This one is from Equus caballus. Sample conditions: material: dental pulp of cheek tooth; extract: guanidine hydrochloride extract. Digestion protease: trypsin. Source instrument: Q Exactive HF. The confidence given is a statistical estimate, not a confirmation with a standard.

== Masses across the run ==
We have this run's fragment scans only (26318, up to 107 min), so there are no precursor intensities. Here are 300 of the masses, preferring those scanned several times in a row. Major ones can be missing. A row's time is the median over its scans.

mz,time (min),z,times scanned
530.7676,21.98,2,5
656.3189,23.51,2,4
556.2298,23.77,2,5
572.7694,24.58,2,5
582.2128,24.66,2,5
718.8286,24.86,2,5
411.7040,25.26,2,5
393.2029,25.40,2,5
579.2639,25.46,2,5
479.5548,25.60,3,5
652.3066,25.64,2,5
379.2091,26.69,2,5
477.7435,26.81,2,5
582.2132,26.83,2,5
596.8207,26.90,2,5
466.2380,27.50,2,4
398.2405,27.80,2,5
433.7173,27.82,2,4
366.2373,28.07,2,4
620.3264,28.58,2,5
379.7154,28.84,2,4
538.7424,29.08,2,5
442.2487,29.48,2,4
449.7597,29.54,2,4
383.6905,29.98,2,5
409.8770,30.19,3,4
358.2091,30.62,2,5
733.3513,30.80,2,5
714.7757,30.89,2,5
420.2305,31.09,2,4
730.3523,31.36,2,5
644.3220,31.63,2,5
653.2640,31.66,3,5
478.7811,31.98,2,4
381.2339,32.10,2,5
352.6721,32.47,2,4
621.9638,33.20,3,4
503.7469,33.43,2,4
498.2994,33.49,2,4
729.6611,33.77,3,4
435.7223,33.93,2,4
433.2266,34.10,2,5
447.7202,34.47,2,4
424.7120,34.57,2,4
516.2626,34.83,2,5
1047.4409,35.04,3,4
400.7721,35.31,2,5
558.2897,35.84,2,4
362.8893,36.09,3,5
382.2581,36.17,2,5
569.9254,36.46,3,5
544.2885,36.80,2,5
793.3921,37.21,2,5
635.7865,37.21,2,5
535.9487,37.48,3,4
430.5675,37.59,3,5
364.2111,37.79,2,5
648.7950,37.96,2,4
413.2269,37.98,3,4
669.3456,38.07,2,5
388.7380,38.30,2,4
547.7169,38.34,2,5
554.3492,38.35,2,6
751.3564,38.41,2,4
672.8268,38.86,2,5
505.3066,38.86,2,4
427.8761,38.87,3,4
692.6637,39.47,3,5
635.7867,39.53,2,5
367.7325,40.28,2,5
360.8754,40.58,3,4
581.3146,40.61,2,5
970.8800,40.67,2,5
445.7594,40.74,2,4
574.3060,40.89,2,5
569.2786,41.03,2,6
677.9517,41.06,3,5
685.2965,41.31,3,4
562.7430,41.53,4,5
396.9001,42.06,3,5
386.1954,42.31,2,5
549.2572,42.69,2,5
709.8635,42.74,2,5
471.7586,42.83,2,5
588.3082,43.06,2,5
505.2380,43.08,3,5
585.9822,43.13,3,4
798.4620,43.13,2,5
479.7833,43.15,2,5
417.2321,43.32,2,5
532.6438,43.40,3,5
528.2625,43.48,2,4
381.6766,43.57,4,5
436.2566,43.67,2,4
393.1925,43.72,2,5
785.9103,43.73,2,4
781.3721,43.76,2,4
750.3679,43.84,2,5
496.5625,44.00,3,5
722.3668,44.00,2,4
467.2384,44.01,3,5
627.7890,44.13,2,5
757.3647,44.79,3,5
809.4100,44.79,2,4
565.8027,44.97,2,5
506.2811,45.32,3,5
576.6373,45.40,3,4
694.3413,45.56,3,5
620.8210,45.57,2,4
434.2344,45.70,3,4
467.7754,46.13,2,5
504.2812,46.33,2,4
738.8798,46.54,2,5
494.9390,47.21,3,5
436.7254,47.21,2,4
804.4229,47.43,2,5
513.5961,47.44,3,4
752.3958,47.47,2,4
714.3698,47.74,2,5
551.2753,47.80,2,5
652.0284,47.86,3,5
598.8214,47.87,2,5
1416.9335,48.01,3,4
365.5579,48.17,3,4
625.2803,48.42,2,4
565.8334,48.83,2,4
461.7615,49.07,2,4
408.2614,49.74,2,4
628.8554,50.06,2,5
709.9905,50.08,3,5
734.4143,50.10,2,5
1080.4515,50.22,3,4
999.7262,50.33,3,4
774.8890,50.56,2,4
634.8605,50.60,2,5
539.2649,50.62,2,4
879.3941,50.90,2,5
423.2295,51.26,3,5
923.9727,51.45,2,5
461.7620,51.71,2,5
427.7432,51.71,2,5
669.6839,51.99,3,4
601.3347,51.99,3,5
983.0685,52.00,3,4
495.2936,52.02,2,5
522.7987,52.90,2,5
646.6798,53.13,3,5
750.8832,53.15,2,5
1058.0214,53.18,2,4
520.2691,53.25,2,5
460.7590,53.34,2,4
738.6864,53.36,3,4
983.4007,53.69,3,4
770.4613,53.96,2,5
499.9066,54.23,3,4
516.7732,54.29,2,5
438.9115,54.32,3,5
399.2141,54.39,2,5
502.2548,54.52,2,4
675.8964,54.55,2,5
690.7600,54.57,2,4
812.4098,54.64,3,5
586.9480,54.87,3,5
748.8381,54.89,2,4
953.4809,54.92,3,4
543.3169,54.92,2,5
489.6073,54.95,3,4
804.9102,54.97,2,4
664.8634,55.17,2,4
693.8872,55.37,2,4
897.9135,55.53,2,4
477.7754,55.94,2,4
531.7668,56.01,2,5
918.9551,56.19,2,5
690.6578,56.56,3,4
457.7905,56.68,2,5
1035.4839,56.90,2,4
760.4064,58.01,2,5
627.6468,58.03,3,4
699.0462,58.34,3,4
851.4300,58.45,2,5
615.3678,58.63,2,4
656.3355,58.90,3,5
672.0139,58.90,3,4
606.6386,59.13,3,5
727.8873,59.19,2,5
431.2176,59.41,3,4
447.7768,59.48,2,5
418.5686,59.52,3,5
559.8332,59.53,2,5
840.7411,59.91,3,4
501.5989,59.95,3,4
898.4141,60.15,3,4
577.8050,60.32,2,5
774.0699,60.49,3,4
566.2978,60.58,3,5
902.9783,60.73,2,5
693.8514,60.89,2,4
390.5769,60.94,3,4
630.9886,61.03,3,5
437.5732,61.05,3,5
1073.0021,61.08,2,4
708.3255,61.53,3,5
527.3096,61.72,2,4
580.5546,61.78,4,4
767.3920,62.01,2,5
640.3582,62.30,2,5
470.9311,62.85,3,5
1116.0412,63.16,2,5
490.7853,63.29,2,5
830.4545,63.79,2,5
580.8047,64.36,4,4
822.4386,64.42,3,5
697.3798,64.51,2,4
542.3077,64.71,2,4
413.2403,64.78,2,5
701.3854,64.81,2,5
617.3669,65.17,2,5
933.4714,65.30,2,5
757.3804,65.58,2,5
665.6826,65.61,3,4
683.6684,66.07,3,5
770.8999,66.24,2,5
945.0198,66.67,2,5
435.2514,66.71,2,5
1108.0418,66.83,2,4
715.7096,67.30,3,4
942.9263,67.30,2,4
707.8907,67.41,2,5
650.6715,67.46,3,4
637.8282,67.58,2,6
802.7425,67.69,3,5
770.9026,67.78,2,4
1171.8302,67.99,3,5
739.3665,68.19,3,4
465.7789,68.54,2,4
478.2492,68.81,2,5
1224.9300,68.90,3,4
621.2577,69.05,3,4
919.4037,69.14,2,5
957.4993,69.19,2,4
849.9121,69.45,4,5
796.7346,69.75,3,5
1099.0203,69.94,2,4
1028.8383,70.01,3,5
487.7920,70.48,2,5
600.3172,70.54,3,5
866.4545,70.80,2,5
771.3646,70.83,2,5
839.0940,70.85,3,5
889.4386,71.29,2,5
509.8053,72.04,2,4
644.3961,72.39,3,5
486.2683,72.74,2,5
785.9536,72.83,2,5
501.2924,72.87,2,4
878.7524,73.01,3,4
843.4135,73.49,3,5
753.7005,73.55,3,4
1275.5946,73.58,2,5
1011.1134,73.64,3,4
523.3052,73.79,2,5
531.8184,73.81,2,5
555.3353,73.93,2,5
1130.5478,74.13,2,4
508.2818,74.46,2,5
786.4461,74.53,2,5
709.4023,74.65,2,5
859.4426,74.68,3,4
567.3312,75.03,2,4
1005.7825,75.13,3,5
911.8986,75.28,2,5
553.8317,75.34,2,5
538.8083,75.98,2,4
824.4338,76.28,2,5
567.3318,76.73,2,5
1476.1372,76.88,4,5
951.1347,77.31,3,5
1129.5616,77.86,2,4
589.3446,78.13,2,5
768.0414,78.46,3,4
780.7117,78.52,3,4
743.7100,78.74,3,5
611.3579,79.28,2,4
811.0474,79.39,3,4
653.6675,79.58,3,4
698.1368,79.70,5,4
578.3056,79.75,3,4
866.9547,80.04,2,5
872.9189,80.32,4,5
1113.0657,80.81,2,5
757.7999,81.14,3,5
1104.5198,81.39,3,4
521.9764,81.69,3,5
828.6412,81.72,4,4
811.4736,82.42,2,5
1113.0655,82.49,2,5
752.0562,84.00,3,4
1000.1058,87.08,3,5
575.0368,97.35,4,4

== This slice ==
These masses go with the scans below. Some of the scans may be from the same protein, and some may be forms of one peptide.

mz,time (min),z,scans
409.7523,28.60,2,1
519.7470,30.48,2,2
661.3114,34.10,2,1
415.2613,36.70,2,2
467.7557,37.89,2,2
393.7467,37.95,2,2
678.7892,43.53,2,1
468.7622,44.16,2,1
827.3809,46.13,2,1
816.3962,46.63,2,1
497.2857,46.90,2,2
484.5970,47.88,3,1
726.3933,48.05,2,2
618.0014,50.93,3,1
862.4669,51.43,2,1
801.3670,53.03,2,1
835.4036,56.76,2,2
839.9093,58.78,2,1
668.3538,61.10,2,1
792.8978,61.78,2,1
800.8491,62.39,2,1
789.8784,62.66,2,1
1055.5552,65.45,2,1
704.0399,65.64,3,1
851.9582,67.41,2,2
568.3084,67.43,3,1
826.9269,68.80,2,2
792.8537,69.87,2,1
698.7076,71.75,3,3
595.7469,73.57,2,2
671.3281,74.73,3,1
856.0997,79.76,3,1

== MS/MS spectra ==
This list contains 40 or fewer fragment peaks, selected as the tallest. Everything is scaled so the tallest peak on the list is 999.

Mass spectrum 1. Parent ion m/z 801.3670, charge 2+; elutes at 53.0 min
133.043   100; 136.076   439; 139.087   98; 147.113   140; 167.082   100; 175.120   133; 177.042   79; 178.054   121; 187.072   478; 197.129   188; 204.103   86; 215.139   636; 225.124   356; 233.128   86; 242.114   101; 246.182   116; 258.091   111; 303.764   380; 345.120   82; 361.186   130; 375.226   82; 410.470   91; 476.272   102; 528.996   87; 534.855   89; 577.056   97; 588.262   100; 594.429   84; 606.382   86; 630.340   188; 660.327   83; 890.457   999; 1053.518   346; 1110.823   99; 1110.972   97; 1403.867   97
Sequence: C(cam)PSGFYPYPMQVR, probability 99%
Explained peaks: a(1) = 133.043 | immonium Y = 136.076 | y(1) = 175.120 | PSG internal = 242.114 | b(2) = 258.091 | b(3) = 345.120 | y(5) = 630.340 | y(7) = 890.457 | y(8) = 1053.518

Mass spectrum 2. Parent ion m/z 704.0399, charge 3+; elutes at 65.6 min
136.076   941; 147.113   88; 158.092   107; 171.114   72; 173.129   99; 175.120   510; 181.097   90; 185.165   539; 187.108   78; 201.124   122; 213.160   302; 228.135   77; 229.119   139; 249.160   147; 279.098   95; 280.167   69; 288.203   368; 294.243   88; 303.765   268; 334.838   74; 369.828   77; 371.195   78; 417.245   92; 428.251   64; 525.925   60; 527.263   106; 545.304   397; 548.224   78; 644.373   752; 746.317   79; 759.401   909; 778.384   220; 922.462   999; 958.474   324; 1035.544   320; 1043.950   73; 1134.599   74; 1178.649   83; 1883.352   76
Sequence: VILGM(ox)M(ox)TPTVLYDVQELR, probability 99%
Explained peaks: immonium Y = 136.076 | y(1)-NH3 = 158.092 | LG internal = 171.114 | TV-CO internal = 173.129 | y(1) = 175.120 | a(2) = 185.165 | TV internal = 201.124 | b(2) = 213.160 | VQ internal = 228.135 | YD internal = 279.098 | y(2) = 288.203 | y(6)-H2O++ = 371.195 | y(3) = 417.245 | y(4) = 545.304 | y(5) = 644.373 | y(6) = 759.401 | b(7) = 778.384 | y(7) = 922.462 | b(9)-H2O = 958.474 | y(8) = 1035.544

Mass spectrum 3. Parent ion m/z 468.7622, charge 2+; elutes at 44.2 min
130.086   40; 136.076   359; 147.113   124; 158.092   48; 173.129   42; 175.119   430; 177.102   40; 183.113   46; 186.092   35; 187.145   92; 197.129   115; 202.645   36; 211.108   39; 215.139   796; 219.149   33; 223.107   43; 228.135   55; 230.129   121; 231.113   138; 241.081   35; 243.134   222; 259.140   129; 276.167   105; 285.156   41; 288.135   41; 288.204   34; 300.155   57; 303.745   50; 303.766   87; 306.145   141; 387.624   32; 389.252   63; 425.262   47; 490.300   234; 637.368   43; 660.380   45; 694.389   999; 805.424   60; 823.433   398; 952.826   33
Sequence: LEGFTLTR, probability 99%
Explained peaks: y(1)-NH3 = 158.092 | y(1) = 175.119 | a(2) = 215.139 | b(2) = 243.134 | y(2)-NH3 = 259.140 | y(2) = 276.167 | GFT-H2O internal = 288.135 | b(3) = 300.155 | GFT internal = 306.145 | y(3) = 389.252 | y(4) = 490.300 | y(5) = 637.368 | y(6) = 694.389 | y(7)-H2O = 805.424 | y(7) = 823.433

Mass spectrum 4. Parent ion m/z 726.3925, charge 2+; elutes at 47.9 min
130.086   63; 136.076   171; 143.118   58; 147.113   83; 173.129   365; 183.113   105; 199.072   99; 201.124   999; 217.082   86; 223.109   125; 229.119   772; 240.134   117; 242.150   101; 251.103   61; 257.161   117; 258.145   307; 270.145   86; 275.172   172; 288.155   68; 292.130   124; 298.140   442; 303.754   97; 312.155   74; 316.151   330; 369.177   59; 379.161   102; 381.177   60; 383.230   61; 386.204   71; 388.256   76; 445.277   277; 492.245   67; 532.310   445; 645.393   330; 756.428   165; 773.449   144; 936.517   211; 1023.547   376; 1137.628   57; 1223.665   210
Sequence: VESLSYQLSGLQK, probability 99%
Explained peaks: y(1)-NH3 = 130.086 | immonium Y = 136.076 | y(1) = 147.113 | ES-H2O internal = 199.072 | a(2) = 201.124 | ES internal = 217.082 | SY-CO internal = 223.109 | b(2) = 229.119 | QL internal = 242.150 | SY internal = 251.103 | y(2)-H2O = 257.161 | y(2)-NH3 = 258.145 | y(2) = 275.172 | a(3) = 288.155 | YQ internal = 292.130 | b(3)-H2O = 298.140 | b(3) = 316.151 | SYQ internal = 379.161 | QLSG internal = 386.204 | y(3) = 388.256 | y(4) = 445.277 | LSYQ internal = 492.245 | y(5) = 532.310 | y(6) = 645.393 | y(7)-NH3 = 756.428 | y(7) = 773.449 | y(8) = 936.517 | y(9) = 1023.547 | y(11) = 1223.665

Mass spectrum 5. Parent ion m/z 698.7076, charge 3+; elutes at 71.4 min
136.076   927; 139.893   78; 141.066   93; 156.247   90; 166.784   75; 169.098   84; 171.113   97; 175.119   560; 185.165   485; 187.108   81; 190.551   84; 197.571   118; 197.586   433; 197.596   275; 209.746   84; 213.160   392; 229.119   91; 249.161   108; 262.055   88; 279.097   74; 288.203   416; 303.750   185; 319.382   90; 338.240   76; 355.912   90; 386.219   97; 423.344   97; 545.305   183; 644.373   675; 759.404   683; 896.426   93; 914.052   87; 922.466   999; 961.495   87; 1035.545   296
Relative to scan 2, this peptide measures about 16.00 Da lighter. The peaks in common include scan 2's b(2), y(1), y(2), y(4), y(5), y(6), y(7) and y(8).
Sequence: VILGMM(ox)TPTVLYDVQELR, probability 55% or VILGM(ox)MTPTVLYDVQELR, probability 35%
The site of the modification is ambiguous.
Explained peaks, assuming the first: immonium Y = 136.076 | LG internal = 171.113 | y(1) = 175.119 | a(2) = 185.165 | b(2) = 213.160 | YD internal = 279.097 | y(2) = 288.203 | y(4) = 545.305 | y(5) = 644.373 | y(6) = 759.404 | y(7) = 922.466 | y(8) = 1035.545

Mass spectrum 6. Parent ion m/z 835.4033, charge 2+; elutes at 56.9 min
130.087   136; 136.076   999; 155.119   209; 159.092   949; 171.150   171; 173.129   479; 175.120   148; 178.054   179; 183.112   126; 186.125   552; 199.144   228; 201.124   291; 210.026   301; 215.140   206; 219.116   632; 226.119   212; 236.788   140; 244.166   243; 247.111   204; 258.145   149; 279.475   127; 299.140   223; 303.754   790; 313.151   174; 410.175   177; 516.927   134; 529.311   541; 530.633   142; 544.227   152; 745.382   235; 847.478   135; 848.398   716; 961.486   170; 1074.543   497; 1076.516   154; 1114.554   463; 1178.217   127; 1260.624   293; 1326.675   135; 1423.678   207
Sequence: M(ox)VYWTDISEPSIGR, probability 90%
Explained peaks: immonium Y = 136.076 | immonium W = 159.092 | IS-CO internal = 173.129 | y(1) = 175.120 | b(2)-CH4SO = 183.112 | IS internal = 201.124 | a(2) = 219.116 | b(2) = 247.111 | SIG internal = 258.145 | b(3) = 410.175 | y(5) = 529.311 | y(7) = 745.382 | y(10) = 1074.543 | y(11) = 1260.624 | y(12) = 1423.678

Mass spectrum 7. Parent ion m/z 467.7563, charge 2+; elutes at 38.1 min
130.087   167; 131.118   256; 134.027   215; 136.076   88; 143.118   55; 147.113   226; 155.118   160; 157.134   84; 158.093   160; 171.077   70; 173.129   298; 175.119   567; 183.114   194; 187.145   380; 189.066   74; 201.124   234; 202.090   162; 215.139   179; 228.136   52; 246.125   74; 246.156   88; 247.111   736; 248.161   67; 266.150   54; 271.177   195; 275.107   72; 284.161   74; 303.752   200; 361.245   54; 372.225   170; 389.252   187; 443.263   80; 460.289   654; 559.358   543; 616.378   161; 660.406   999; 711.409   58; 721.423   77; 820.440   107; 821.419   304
Sequence: (ac)-MTLSTLAR, probability 90%
Explained peaks: y(1)-NH3 = 158.093 | LS-CO internal = 173.129 | y(1) = 175.119 | LS-H2O internal = 183.114 | TL-CO internal = 187.145 | LS internal = 201.124 | TL internal = 215.139 | y(2) = 246.156 | a(2) = 247.111 | b(2) = 275.107 | y(7)-H2O++ = 372.225 | y(4)-NH3 = 443.263 | y(4) = 460.289 | y(6) = 660.406

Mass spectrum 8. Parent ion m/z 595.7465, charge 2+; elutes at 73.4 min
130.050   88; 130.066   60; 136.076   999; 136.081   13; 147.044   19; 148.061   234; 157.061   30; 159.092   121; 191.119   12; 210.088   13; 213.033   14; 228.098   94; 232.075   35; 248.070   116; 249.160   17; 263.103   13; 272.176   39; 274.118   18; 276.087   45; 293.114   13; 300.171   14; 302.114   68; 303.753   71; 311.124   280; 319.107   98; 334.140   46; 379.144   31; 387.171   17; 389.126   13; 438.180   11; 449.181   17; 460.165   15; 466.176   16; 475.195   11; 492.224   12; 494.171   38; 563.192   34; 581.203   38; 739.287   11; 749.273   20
Sequence: SC(cam)AFDWIYE, probability 99%
Explained peaks: y(1)-H2O = 130.050 | immonium Y = 136.076 | y(1) = 148.061 | immonium W = 159.092 | C(cam)A internal = 232.075 | b(2) = 248.070 | FD internal = 263.103 | WI-CO internal = 272.176 | DW-CO internal = 274.118 | y(2)-H2O = 293.114 | WI internal = 300.171 | DW internal = 302.114 | y(2) = 311.124 | b(3) = 319.107 | AFD internal = 334.140 | C(cam)AF internal = 379.144 | a(4) = 438.180 | FDW internal = 449.181 | b(4) = 466.176 | C(cam)AFD internal = 494.171 | b(5)-H2O = 563.192 | b(5) = 581.203 | b(6)-H2O = 749.273

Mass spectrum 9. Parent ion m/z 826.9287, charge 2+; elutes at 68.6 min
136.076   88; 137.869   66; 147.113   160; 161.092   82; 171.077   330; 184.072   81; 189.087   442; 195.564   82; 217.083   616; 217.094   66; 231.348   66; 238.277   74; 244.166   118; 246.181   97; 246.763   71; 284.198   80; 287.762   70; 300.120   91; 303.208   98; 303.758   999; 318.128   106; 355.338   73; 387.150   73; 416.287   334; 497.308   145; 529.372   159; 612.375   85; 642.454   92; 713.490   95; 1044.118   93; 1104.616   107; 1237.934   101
Sequence: SETSGSFEDALLGIVK, probability 99%
Explained peaks: y(1) = 147.113 | a(2) = 189.087 | b(2) = 217.083 | y(2) = 246.181 | LLG internal = 284.198 | b(3)-H2O = 300.120 | b(3) = 318.128 | b(4)-H2O = 387.150 | y(4) = 416.287 | y(5) = 529.372 | y(6) = 642.454 | y(7) = 713.490 | y(10) = 1104.616

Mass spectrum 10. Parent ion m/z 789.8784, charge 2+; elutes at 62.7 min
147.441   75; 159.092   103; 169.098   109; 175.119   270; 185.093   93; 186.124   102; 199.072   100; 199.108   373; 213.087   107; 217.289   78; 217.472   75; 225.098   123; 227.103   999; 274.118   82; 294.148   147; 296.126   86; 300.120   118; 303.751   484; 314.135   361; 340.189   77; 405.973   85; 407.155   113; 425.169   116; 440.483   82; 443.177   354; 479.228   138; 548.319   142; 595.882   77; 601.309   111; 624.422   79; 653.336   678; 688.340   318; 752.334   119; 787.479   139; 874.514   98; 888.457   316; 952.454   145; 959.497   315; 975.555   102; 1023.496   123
Sequence: (ac)-SSPEIASLSWGQM(ox)K, probability 98%
Explained peaks: immonium W = 159.092 | b(2)-H2O = 199.072 | y(2) = 294.148 | b(3)-H2O = 296.126 | b(3) = 314.135 | PEI internal = 340.189 | b(4)-H2O = 425.169 | b(4) = 443.177 | y(4) = 479.228 | y(5)-CH4SO = 601.309 | y(6)-CH4SO = 688.340 | y(6) = 752.334 | y(8)-CH4SO = 888.457 | y(8) = 952.454 | y(9)-CH4SO = 959.497 | y(9) = 1023.496

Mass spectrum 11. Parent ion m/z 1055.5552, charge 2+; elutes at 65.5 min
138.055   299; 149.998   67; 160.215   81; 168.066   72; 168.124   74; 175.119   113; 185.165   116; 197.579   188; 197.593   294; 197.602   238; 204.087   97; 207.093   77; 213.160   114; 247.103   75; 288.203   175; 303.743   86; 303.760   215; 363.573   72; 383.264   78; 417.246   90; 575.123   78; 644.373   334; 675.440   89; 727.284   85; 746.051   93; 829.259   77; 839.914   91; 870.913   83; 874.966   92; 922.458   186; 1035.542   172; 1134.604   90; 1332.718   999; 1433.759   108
The same neutral mass as scan 2, in a different charge state and at about the same time. Recurring here: that scan's b(2), y(1), y(2), y(3), y(5), y(7) and y(8).
Sequence: VILGM(ox)M(ox)TPTVLYDVQELR, probability 99%
Explained peaks: y(1) = 175.119 | a(2) = 185.165 | b(2) = 213.160 | y(2) = 288.203 | b(4) = 383.264 | y(3) = 417.246 | y(5) = 644.373 | y(7) = 922.458 | y(8) = 1035.542 | y(11) = 1332.718 | y(12) = 1433.759

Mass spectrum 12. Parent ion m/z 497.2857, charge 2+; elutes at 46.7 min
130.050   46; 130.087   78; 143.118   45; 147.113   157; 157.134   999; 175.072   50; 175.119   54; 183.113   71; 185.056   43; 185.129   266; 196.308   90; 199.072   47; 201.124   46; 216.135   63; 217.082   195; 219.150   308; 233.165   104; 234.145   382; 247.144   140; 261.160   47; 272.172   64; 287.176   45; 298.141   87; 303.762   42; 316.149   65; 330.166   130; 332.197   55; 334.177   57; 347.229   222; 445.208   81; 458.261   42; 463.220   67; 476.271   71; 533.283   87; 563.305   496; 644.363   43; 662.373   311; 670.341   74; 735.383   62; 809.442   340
Sequence: ALFVSELSK, probability 99%
Explained peaks: y(1)-NH3 = 130.087 | y(1) = 147.113 | a(2) = 157.134 | LS-H2O internal = 183.113 | b(2) = 185.129 | SE-H2O internal = 199.072 | LS internal = 201.124 | y(2)-H2O = 216.135 | SE internal = 217.082 | FV-CO internal = 219.150 | LF-CO internal = 233.165 | y(2) = 234.145 | FV internal = 247.144 | LF internal = 261.160 | VSE-H2O internal = 298.141 | VSE internal = 316.149 | SEL internal = 330.166 | b(3) = 332.197 | FVS internal = 334.177 | y(3) = 347.229 | y(4)-H2O = 458.261 | FVSE internal = 463.220 | y(4) = 476.271 | y(5) = 563.305 | y(6)-H2O = 644.363 | y(6) = 662.373 | y(7) = 809.442

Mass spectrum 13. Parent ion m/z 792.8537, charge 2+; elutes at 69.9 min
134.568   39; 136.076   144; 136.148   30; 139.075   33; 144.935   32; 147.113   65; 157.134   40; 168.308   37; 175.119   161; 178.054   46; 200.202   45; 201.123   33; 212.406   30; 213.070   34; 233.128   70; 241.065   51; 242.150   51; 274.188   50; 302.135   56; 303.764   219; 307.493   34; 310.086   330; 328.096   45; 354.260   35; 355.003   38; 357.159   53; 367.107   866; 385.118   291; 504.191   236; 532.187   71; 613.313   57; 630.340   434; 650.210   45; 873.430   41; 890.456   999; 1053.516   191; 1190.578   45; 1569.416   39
Relative to scan 1, this peptide measures about 17.03 Da lighter. The peaks in common include scan 1's y(1), y(5), y(7) and y(8). Moved by the same mass: scan 1's b(2) to 241.065, b(3) to 328.096.
Sequence: C(pyrocam)PSGFYPYPMQVR, probability 75% or another sequence or form, probability 25%
Explained peaks: immonium Y = 136.076 | y(1) = 175.119 | a(2) = 213.070 | b(2) = 241.065 | y(2) = 274.188 | b(3)-H2O = 310.086 | b(3) = 328.096 | PMQ internal = 357.159 | b(4)-H2O = 367.107 | b(4) = 385.118 | a(5) = 504.191 | b(5) = 532.187 | y(5)-NH3 = 613.313 | y(5) = 630.340 | y(7)-NH3 = 873.430 | y(7) = 890.456 | y(8) = 1053.516

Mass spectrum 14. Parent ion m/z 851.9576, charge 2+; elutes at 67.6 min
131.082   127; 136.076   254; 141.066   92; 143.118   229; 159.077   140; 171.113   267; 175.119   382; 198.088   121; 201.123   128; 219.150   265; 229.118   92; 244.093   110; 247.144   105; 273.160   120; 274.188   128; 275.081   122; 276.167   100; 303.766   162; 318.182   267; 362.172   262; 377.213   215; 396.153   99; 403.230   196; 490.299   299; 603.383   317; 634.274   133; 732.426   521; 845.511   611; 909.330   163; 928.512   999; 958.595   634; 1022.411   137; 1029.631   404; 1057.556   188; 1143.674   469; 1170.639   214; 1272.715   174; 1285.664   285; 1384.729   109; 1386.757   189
Sequence: GTGTNENALIEILTTR, probability 99%
Explained peaks: a(2) = 131.082 | b(2)-H2O = 141.066 | b(2) = 159.077 | y(1) = 175.119 | b(3)-H2O = 198.088 | NE internal = 244.093 | y(2) = 276.167 | y(3) = 377.213 | y(4) = 490.299 | y(5) = 603.383 | y(6) = 732.426 | y(7) = 845.511 | y(8) = 958.595 | y(9) = 1029.631 | y(10) = 1143.674 | y(11) = 1272.715 | y(12) = 1386.757

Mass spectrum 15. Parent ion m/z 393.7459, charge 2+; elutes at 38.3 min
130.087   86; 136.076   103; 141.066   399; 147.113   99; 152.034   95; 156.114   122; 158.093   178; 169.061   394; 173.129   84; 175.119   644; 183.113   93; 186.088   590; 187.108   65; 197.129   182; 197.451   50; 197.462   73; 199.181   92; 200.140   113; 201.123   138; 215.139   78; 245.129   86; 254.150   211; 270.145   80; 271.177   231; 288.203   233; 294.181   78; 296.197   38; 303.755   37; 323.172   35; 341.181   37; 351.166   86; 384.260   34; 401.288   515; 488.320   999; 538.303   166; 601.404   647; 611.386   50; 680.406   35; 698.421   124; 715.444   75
Sequence: ANLSLLR, probability 99%
Explained peaks: a(2) = 158.093 | b(2)-NH3 = 169.061 | LS-CO internal = 173.129 | y(1) = 175.119 | LS-H2O internal = 183.113 | b(2) = 186.088 | LS internal = 201.123 | a(3) = 271.177 | y(2) = 288.203 | y(3)-NH3 = 384.260 | y(3) = 401.288 | y(4) = 488.320 | y(5) = 601.404 | y(6)-NH3 = 698.421 | y(6) = 715.444

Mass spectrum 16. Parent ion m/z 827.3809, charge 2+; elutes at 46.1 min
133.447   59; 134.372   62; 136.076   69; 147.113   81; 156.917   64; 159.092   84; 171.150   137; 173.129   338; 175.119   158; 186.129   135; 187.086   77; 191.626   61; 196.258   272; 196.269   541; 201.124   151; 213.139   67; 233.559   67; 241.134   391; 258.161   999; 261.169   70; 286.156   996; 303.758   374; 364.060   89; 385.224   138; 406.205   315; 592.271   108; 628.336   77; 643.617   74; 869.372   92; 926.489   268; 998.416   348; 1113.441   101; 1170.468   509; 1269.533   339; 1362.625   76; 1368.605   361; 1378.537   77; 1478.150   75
Sequence: WVVVGDENYGEGSSR, probability 99%
Explained peaks: immonium Y = 136.076 | immonium W = 159.092 | y(1) = 175.119 | a(2) = 258.161 | b(2) = 286.156 | b(3) = 385.224 | y(4) = 406.205 | y(6) = 592.271 | y(8) = 869.372 | y(9) = 998.416 | y(10) = 1113.441 | y(11) = 1170.468 | y(12) = 1269.533 | y(13) = 1368.605

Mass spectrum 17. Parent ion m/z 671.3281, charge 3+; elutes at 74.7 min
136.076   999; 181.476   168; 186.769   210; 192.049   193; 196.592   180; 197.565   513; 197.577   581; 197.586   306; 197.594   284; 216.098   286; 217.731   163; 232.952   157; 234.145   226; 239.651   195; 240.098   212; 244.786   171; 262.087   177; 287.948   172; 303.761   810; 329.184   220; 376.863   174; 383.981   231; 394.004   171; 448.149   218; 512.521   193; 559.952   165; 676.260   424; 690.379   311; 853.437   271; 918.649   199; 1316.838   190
Sequence: NM(ox)ADEVIQEIYSQIQSK, probability 90%
Explained peaks: immonium Y = 136.076 | y(2) = 234.145 | b(2) = 262.087 | SQI internal = 329.184 | b(4) = 448.149 | b(6) = 676.260 | y(6) = 690.379 | y(7) = 853.437

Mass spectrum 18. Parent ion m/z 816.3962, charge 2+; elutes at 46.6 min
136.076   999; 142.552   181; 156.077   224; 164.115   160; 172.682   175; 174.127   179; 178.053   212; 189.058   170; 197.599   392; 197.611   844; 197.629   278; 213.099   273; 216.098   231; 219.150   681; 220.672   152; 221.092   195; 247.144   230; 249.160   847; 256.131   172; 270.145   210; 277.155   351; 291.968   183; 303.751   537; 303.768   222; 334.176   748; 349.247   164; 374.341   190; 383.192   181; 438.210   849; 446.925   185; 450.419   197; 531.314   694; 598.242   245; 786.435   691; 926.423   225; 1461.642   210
Sequence: LYGVTTALSQC(cam)PQGH, probability 99%
Explained peaks: immonium Y = 136.076 | y(1) = 156.077 | y(2) = 213.099 | a(2) = 249.160 | b(2) = 277.155 | b(3) = 334.176 | y(4) = 438.210 | y(5) = 598.242 | y(8) = 926.423

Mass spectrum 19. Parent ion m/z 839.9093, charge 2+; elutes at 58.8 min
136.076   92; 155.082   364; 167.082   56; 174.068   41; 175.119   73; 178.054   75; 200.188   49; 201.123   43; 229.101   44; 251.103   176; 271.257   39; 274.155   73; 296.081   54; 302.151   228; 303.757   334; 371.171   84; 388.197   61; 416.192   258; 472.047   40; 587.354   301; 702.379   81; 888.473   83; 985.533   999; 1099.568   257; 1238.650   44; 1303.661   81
Sequence: DYPGFNPSVDAEVIR, probability 99%
Explained peaks: immonium Y = 136.076 | PG internal = 155.082 | y(1) = 175.119 | a(2) = 251.103 | PGF internal = 302.151 | PGFN internal = 416.192 | y(5) = 587.354 | y(6) = 702.379 | y(8) = 888.473 | y(9) = 985.533 | y(10) = 1099.568 | y(12) = 1303.661

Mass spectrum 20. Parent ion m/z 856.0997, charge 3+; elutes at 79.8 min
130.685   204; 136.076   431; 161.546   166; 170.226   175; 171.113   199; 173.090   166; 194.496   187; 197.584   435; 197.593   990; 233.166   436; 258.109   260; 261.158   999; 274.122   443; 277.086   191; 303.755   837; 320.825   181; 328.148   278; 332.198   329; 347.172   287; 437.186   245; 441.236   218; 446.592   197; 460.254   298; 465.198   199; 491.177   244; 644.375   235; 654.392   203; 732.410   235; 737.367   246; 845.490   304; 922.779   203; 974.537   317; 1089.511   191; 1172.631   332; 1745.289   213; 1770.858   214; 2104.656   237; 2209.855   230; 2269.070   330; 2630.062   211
Sequence: LFAQLAGDDM(ox)EVSPTELMNILNK isolated at M+1, probability 90%
Explained peaks: a(2) = 233.166 | b(2) = 261.158 | PTE internal = 328.148 | b(3) = 332.198 | FAQ internal = 347.172 | PTEL internal = 441.236 | b(4) = 460.254 | DM(ox)EV internal = 491.177 | b(6) = 644.375 | y(6) = 732.410 | y(7) = 845.490 | y(8) = 974.537 | y(10) = 1172.631

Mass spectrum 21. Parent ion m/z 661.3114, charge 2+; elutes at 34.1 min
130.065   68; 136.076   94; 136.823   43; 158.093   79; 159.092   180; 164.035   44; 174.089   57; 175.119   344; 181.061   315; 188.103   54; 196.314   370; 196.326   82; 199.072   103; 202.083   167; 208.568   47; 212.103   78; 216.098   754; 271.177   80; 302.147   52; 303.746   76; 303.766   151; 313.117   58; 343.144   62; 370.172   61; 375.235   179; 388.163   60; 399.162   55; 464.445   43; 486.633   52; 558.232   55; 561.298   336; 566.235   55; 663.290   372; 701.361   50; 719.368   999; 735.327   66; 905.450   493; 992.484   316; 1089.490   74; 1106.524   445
Sequence: SQNSWGTGESLR, probability 99%
Explained peaks: y(1)-NH3 = 158.093 | immonium W = 159.092 | NS-CO internal = 174.089 | y(1) = 175.119 | a(2) = 188.103 | b(2)-NH3 = 199.072 | NS internal = 202.083 | b(2) = 216.098 | y(2)-NH3 = 271.177 | a(3) = 302.147 | b(3)-NH3 = 313.117 | y(3) = 375.235 | NSW internal = 388.163 | b(4)-H2O = 399.162 | y(5) = 561.298 | y(7)-H2O = 701.361 | y(7) = 719.368 | y(8) = 905.450 | y(9) = 992.484 | y(10)-NH3 = 1089.490 | y(10) = 1106.524

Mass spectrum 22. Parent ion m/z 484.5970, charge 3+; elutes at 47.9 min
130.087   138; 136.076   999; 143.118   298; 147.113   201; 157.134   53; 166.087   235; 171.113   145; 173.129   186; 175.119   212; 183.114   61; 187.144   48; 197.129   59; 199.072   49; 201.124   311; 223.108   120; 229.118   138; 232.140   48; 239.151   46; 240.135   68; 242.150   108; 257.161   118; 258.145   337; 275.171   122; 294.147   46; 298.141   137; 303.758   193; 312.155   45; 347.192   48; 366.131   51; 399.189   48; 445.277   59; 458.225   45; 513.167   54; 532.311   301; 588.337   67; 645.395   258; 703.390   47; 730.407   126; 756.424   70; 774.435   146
The same neutral mass as scan 4, at another charge and at about the same time. Recurring here: that scan's b(2), y(1), y(2), y(4), y(5) and y(6).
Sequence: VESLSYQLSGLQK, probability 99%
Explained peaks: y(1)-NH3 = 130.087 | immonium Y = 136.076 | GL-CO internal = 143.118 | y(1) = 147.113 | GL internal = 171.113 | a(2) = 201.124 | b(2) = 229.118 | QL internal = 242.150 | y(2)-H2O = 257.161 | y(2)-NH3 = 258.145 | y(2) = 275.171 | b(3)-H2O = 298.141 | y(4) = 445.277 | y(5) = 532.311 | y(6) = 645.395 | y(7)-NH3 = 756.424
Likely interfering peptide: YSDM(ox)IVAAIQAEK, 3+, precursor 485.58. Ions: y(3) = 347.192 | b(3) = 366.131 | b(4) = 513.167 | y(5) = 588.337 | y(7) = 730.407

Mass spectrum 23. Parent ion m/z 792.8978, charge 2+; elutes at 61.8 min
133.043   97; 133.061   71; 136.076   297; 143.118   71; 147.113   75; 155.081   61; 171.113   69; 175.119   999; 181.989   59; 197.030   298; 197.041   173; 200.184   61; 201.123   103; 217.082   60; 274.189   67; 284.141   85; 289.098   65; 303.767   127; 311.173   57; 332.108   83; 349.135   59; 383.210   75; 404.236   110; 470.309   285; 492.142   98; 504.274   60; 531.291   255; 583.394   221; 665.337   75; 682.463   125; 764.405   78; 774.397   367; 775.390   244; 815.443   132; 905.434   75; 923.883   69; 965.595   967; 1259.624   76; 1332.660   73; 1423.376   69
Sequence: TDDC(cam)QPWVLPVVR, probability 99%
Explained peaks: immonium C(cam) = 133.043 | y(1) = 175.119 | b(2) = 217.082 | y(2) = 274.189 | PW internal = 284.141 | C(cam)Q internal = 289.098 | b(3) = 332.108 | PWV internal = 383.210 | y(4) = 470.309 | b(4) = 492.142 | y(5) = 583.394 | y(6) = 682.463 | y(8) = 965.595

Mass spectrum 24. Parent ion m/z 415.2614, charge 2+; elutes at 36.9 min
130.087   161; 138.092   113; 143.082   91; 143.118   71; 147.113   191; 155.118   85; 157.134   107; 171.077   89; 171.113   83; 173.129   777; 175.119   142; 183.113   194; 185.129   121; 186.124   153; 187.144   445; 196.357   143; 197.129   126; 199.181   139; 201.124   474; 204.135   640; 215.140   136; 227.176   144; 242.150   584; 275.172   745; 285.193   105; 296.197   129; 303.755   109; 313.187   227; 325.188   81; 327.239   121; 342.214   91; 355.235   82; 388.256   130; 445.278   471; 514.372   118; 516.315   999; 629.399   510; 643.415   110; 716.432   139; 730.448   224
Sequence: VTIAGLAGK, probability 99%
Explained peaks: y(1)-NH3 = 130.087 | GL-CO internal = 143.118 | y(1) = 147.113 | IA-CO internal = 157.134 | GL internal = 171.113 | a(2) = 173.129 | b(2)-H2O = 183.113 | IA internal = 185.129 | y(2)-H2O = 186.124 | TI-CO internal = 187.144 | TI-H2O internal = 197.129 | b(2) = 201.124 | y(2) = 204.135 | TI internal = 215.140 | IAG internal = 242.150 | y(3) = 275.172 | b(3)-H2O = 296.197 | AGLA internal = 313.187 | IAGL internal = 355.235 | y(4) = 388.256 | y(5) = 445.278 | y(6) = 516.315 | y(7) = 629.399 | y(8) = 730.448

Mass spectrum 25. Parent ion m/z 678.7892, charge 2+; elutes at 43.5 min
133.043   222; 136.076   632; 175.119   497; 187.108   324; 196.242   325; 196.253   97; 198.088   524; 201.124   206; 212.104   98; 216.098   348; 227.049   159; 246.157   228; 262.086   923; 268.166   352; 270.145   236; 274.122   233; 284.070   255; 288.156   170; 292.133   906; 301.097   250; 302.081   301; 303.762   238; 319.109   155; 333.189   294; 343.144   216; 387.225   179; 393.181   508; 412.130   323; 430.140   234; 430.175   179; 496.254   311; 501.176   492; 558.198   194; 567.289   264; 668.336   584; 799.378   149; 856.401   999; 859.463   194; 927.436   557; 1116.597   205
Sequence: C(pyrocam)ASQAGMTAYGTR, probability 70% or another sequence or form, probability 30%
Explained peaks: immonium Y = 136.076 | y(1) = 175.119 | SQ-H2O internal = 198.088 | SQ internal = 216.098 | b(3)-H2O = 284.070 | b(3) = 302.081 | y(3) = 333.189 | TAYG internal = 393.181 | b(4)-H2O = 412.130 | b(4) = 430.140 | y(4) = 496.254 | b(5) = 501.176 | b(6) = 558.198 | y(5) = 567.289 | y(6) = 668.336 | y(7) = 799.378 | y(8) = 856.401 | y(9) = 927.436

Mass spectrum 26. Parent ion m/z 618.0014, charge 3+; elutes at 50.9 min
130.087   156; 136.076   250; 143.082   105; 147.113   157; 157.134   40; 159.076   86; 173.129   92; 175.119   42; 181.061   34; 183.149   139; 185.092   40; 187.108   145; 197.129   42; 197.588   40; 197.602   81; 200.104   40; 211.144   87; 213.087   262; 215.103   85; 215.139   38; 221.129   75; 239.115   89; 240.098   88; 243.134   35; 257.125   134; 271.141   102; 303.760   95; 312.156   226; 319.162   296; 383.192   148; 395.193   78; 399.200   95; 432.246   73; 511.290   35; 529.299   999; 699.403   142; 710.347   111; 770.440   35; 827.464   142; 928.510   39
Sequence: AAQQPDVLTTGAGIPIGDK, probability 99%
Explained peaks: y(1)-NH3 = 130.087 | b(2) = 143.082 | y(1) = 147.113 | TG internal = 159.076 | IP-CO internal = 183.149 | PD-CO internal = 185.092 | DV-CO internal = 187.108 | LT-H2O internal = 197.129 | AQ internal = 200.104 | IP internal = 211.144 | PD internal = 213.087 | DV internal = 215.103 | LT internal = 215.139 | QQ internal = 257.125 | b(3) = 271.141 | PDV internal = 312.156 | y(3) = 319.162 | PIGD internal = 383.192 | b(4) = 399.200 | y(4) = 432.246 | y(5)-H2O = 511.290 | y(5) = 529.299 | y(7) = 699.403 | b(7) = 710.347 | y(8) = 770.440 | y(9) = 827.464 | y(10) = 928.510

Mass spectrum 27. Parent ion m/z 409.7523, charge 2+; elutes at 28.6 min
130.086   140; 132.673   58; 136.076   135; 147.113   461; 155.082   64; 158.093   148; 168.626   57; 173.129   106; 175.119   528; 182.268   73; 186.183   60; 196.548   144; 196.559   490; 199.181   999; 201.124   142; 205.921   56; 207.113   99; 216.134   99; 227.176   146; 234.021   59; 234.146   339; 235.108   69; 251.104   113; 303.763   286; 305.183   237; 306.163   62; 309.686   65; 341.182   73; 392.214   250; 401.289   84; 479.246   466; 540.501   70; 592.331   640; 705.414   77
Sequence: LLISSASK, probability 99%
Explained peaks: y(1)-NH3 = 130.086 | y(1) = 147.113 | IS-CO internal = 173.129 | a(2) = 199.181 | IS internal = 201.124 | y(2)-H2O = 216.134 | b(2) = 227.176 | y(2) = 234.146 | y(3) = 305.183 | y(4) = 392.214 | y(5) = 479.246 | y(6) = 592.331 | y(7) = 705.414

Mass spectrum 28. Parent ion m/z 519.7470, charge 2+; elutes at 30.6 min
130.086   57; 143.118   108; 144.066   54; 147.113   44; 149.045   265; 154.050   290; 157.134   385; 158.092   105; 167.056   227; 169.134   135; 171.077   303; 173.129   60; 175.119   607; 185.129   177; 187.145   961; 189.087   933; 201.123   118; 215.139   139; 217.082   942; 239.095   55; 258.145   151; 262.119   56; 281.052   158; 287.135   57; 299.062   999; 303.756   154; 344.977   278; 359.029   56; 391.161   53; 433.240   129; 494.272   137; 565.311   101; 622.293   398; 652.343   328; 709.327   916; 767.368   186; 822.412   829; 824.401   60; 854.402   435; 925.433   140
Sequence: SELSGNFER, probability 99%
Explained peaks: y(1)-NH3 = 158.092 | LS-CO internal = 173.129 | y(1) = 175.119 | a(2) = 189.087 | LS internal = 201.123 | b(2) = 217.082 | LSG internal = 258.145 | NF internal = 262.119 | y(2)-NH3 = 287.135 | NFE internal = 391.161 | y(5) = 622.293 | y(6) = 709.327 | y(7) = 822.412

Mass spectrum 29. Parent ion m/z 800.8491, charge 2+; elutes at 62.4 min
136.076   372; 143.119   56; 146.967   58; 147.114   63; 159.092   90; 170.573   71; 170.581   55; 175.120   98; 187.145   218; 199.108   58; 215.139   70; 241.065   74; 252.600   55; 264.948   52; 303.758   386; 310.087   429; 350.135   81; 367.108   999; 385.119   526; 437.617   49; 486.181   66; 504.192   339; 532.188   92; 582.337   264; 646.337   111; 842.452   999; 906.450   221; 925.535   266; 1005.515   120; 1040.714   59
Sequence: C(pyrocam)PSGFYPYPM(ox)QVR, probability 45% or C(pyrocam)PSGFYPYP(ox)MQVR, probability 20% or another sequence or form, probability 35%
The site of the modification is ambiguous.
Explained peaks, assuming the first: immonium Y = 136.076 | y(1) = 175.120 | b(2) = 241.065 | b(3)-H2O = 310.087 | b(4)-H2O = 367.108 | b(4) = 385.119 | a(5) = 504.192 | b(5) = 532.188 | y(5)-CH4SO = 582.337 | y(5) = 646.337 | y(7)-CH4SO = 842.452 | y(7) = 906.450 | y(8)-CH4SO = 1005.515

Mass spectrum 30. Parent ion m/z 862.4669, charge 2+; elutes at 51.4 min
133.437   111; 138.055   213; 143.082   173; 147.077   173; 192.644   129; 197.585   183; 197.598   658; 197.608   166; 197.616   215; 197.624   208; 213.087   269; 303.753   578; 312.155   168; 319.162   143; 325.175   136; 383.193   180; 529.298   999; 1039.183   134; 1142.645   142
Sequence: AAQPDVLTTGAGIPIGDK, probability 60% or another sequence or form, probability 40%
Explained peaks: b(2) = 143.082 | PDV internal = 312.155 | y(3) = 319.162 | PIGD internal = 383.193 | y(5) = 529.298 | y(12) = 1142.645

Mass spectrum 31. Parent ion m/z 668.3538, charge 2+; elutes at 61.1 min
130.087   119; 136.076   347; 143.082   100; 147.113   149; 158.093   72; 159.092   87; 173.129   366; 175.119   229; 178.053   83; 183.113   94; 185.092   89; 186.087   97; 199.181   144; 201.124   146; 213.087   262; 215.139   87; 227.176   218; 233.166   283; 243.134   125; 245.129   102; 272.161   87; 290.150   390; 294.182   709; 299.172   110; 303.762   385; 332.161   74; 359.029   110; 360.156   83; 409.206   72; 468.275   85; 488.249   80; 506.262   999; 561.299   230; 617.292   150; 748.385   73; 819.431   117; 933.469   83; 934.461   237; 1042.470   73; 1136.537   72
Sequence: AAFLNALEPDFK, probability 99%
Explained peaks: y(1)-NH3 = 130.087 | b(2) = 143.082 | y(1) = 147.113 | NA-CO internal = 158.093 | PD-CO internal = 185.092 | NA internal = 186.087 | PD internal = 213.087 | LE-CO internal = 215.139 | LE internal = 243.134 | b(3) = 290.150 | y(2) = 294.182 | LNA internal = 299.172 | PDF internal = 360.156 | y(3) = 409.206 | y(4)-H2O = 488.249 | y(4) = 506.262 | y(5)-H2O = 617.292 | y(6) = 748.385 | y(7) = 819.431 | y(8) = 933.469

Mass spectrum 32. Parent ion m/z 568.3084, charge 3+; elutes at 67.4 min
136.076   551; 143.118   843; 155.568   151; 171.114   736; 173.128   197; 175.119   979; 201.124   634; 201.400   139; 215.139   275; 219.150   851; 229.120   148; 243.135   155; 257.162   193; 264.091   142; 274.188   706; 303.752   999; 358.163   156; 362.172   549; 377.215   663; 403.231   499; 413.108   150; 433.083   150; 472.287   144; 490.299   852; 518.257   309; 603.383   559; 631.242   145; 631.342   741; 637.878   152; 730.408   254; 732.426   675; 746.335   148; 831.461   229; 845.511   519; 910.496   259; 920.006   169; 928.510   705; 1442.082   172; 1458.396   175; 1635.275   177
Same neutral mass as scan 14, in a different charge state and at about the same time. Shared peaks include that scan's y(1), y(3), y(4), y(5), y(6) and y(7).
Sequence: GTGTNENALIEILTTR, probability 90%
Explained peaks: y(1) = 175.119 | y(3) = 377.215 | y(4)-H2O = 472.287 | y(4) = 490.299 | y(5) = 603.383 | y(6) = 732.426 | y(7) = 845.511
Likely interfering peptide: AVFVDLEPTVIDEVR, 3+, precursor 567.97. Ions: b(2) = 171.114 | y(2) = 274.188 | y(3) = 403.231 | y(4) = 518.257 | y(5) = 631.342 | y(6) = 730.408 | y(7) = 831.461 | y(8) = 928.510

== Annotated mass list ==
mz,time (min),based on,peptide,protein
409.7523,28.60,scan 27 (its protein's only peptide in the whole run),LLISSASK,Ig-like domain-containing protein (A0A3Q2H8M4) (rests on one peptide)
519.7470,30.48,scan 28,SELSGNFER,ANXA4
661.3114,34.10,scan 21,SQNSWGTGESLR,LMNB2
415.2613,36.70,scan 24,VTIAGLAGK,PARK7
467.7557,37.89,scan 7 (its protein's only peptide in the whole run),(ac)-MTLSTLAR,SSH2 (rests on one peptide)
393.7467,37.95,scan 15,ANLSLLR,SFPQ
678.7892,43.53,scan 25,C(pyrocam)ASQAGMTAYGTR (uncertain),"CNN3, if the peptide is right"
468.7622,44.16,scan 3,LEGFTLTR,Xanthine dehydrogenase/oxidase (A0A3Q2I7R4)
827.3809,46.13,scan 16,WVVVGDENYGEGSSR,ACO2
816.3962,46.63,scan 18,LYGVTTALSQC(cam)PQGH,NID1
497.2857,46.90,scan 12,ALFVSELSK,CFB
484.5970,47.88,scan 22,VESLSYQLSGLQK,LMNB2
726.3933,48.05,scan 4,VESLSYQLSGLQK,LMNB2
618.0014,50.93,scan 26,AAQQPDVLTTGAGIPIGDK,CAT
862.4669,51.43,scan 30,AAQPDVLTTGAGIPIGDK (uncertain),"a variant or close relative of CAT, if the peptide is right"
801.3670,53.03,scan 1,C(cam)PSGFYPYPMQVR,CFB
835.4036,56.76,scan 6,M(ox)VYWTDISEPSIGR,NID1
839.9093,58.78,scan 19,DYPGFNPSVDAEVIR,ANXA3
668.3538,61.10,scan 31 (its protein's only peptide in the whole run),AAFLNALEPDFK,DAG1 (rests on one peptide)
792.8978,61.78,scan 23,TDDC(cam)QPWVLPVVR,GOT1
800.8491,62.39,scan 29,C(pyrocam)PSGFYPYPM(ox)QVR (only a guess),"CFB, if the peptide is right"
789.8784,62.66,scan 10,(ac)-SSPEIASLSWGQM(ox)K,AAMDC
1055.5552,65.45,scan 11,VILGM(ox)M(ox)TPTVLYDVQELR,ANXA4
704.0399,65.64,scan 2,VILGM(ox)M(ox)TPTVLYDVQELR,ANXA4
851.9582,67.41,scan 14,GTGTNENALIEILTTR,ANXA3
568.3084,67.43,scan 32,GTGTNENALIEILTTR,ANXA3
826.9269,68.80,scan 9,SETSGSFEDALLGIVK,ANXA4
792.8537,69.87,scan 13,C(pyrocam)PSGFYPYPMQVR (uncertain),"CFB, if the peptide is right"
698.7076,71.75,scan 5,VILGMM(ox)TPTVLYDVQELR (site uncertain),ANXA4
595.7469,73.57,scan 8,SC(cam)AFDWIYE,NME2
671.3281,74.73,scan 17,NM(ox)ADEVIQEIYSQIQSK,TKT
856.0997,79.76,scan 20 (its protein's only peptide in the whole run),LFAQLAGDDM(ox)EVSPTELMNILNK isolated at M+1,CAPNS1 (rests on one peptide)

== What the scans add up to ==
- Scans 1 and 12: 2 peptides of Complement factor B (CFB, A0A3Q2IDD2). These scans cover residues 62-74 and 630-638 of its 768 residues. Scans 13 and 29 may belong here too.
- Scans 2, 5, 9, 11 and 28: 3 peptides of Annexin (ANXA4, F6S9R7). These scans cover residues 72-98 and 228-243 of its 321 residues.
- Scans 4, 21 and 22: 2 peptides of Lamin-B2 (LMNB2, F7ALF9). These scans cover residues 313-325 and 550-561 of its 690 residues.
- Scans 6 and 18: 2 peptides of Nidogen-1 (NID1, F6XH19). These scans cover residues 1010-1023 and 1214-1228 of its 1266 residues.
- Scans 14, 19 and 32: 2 peptides of Annexin (ANXA3, A0A9L0RNG0). These scans cover residues 14-28 and 105-120 of its 333 residues.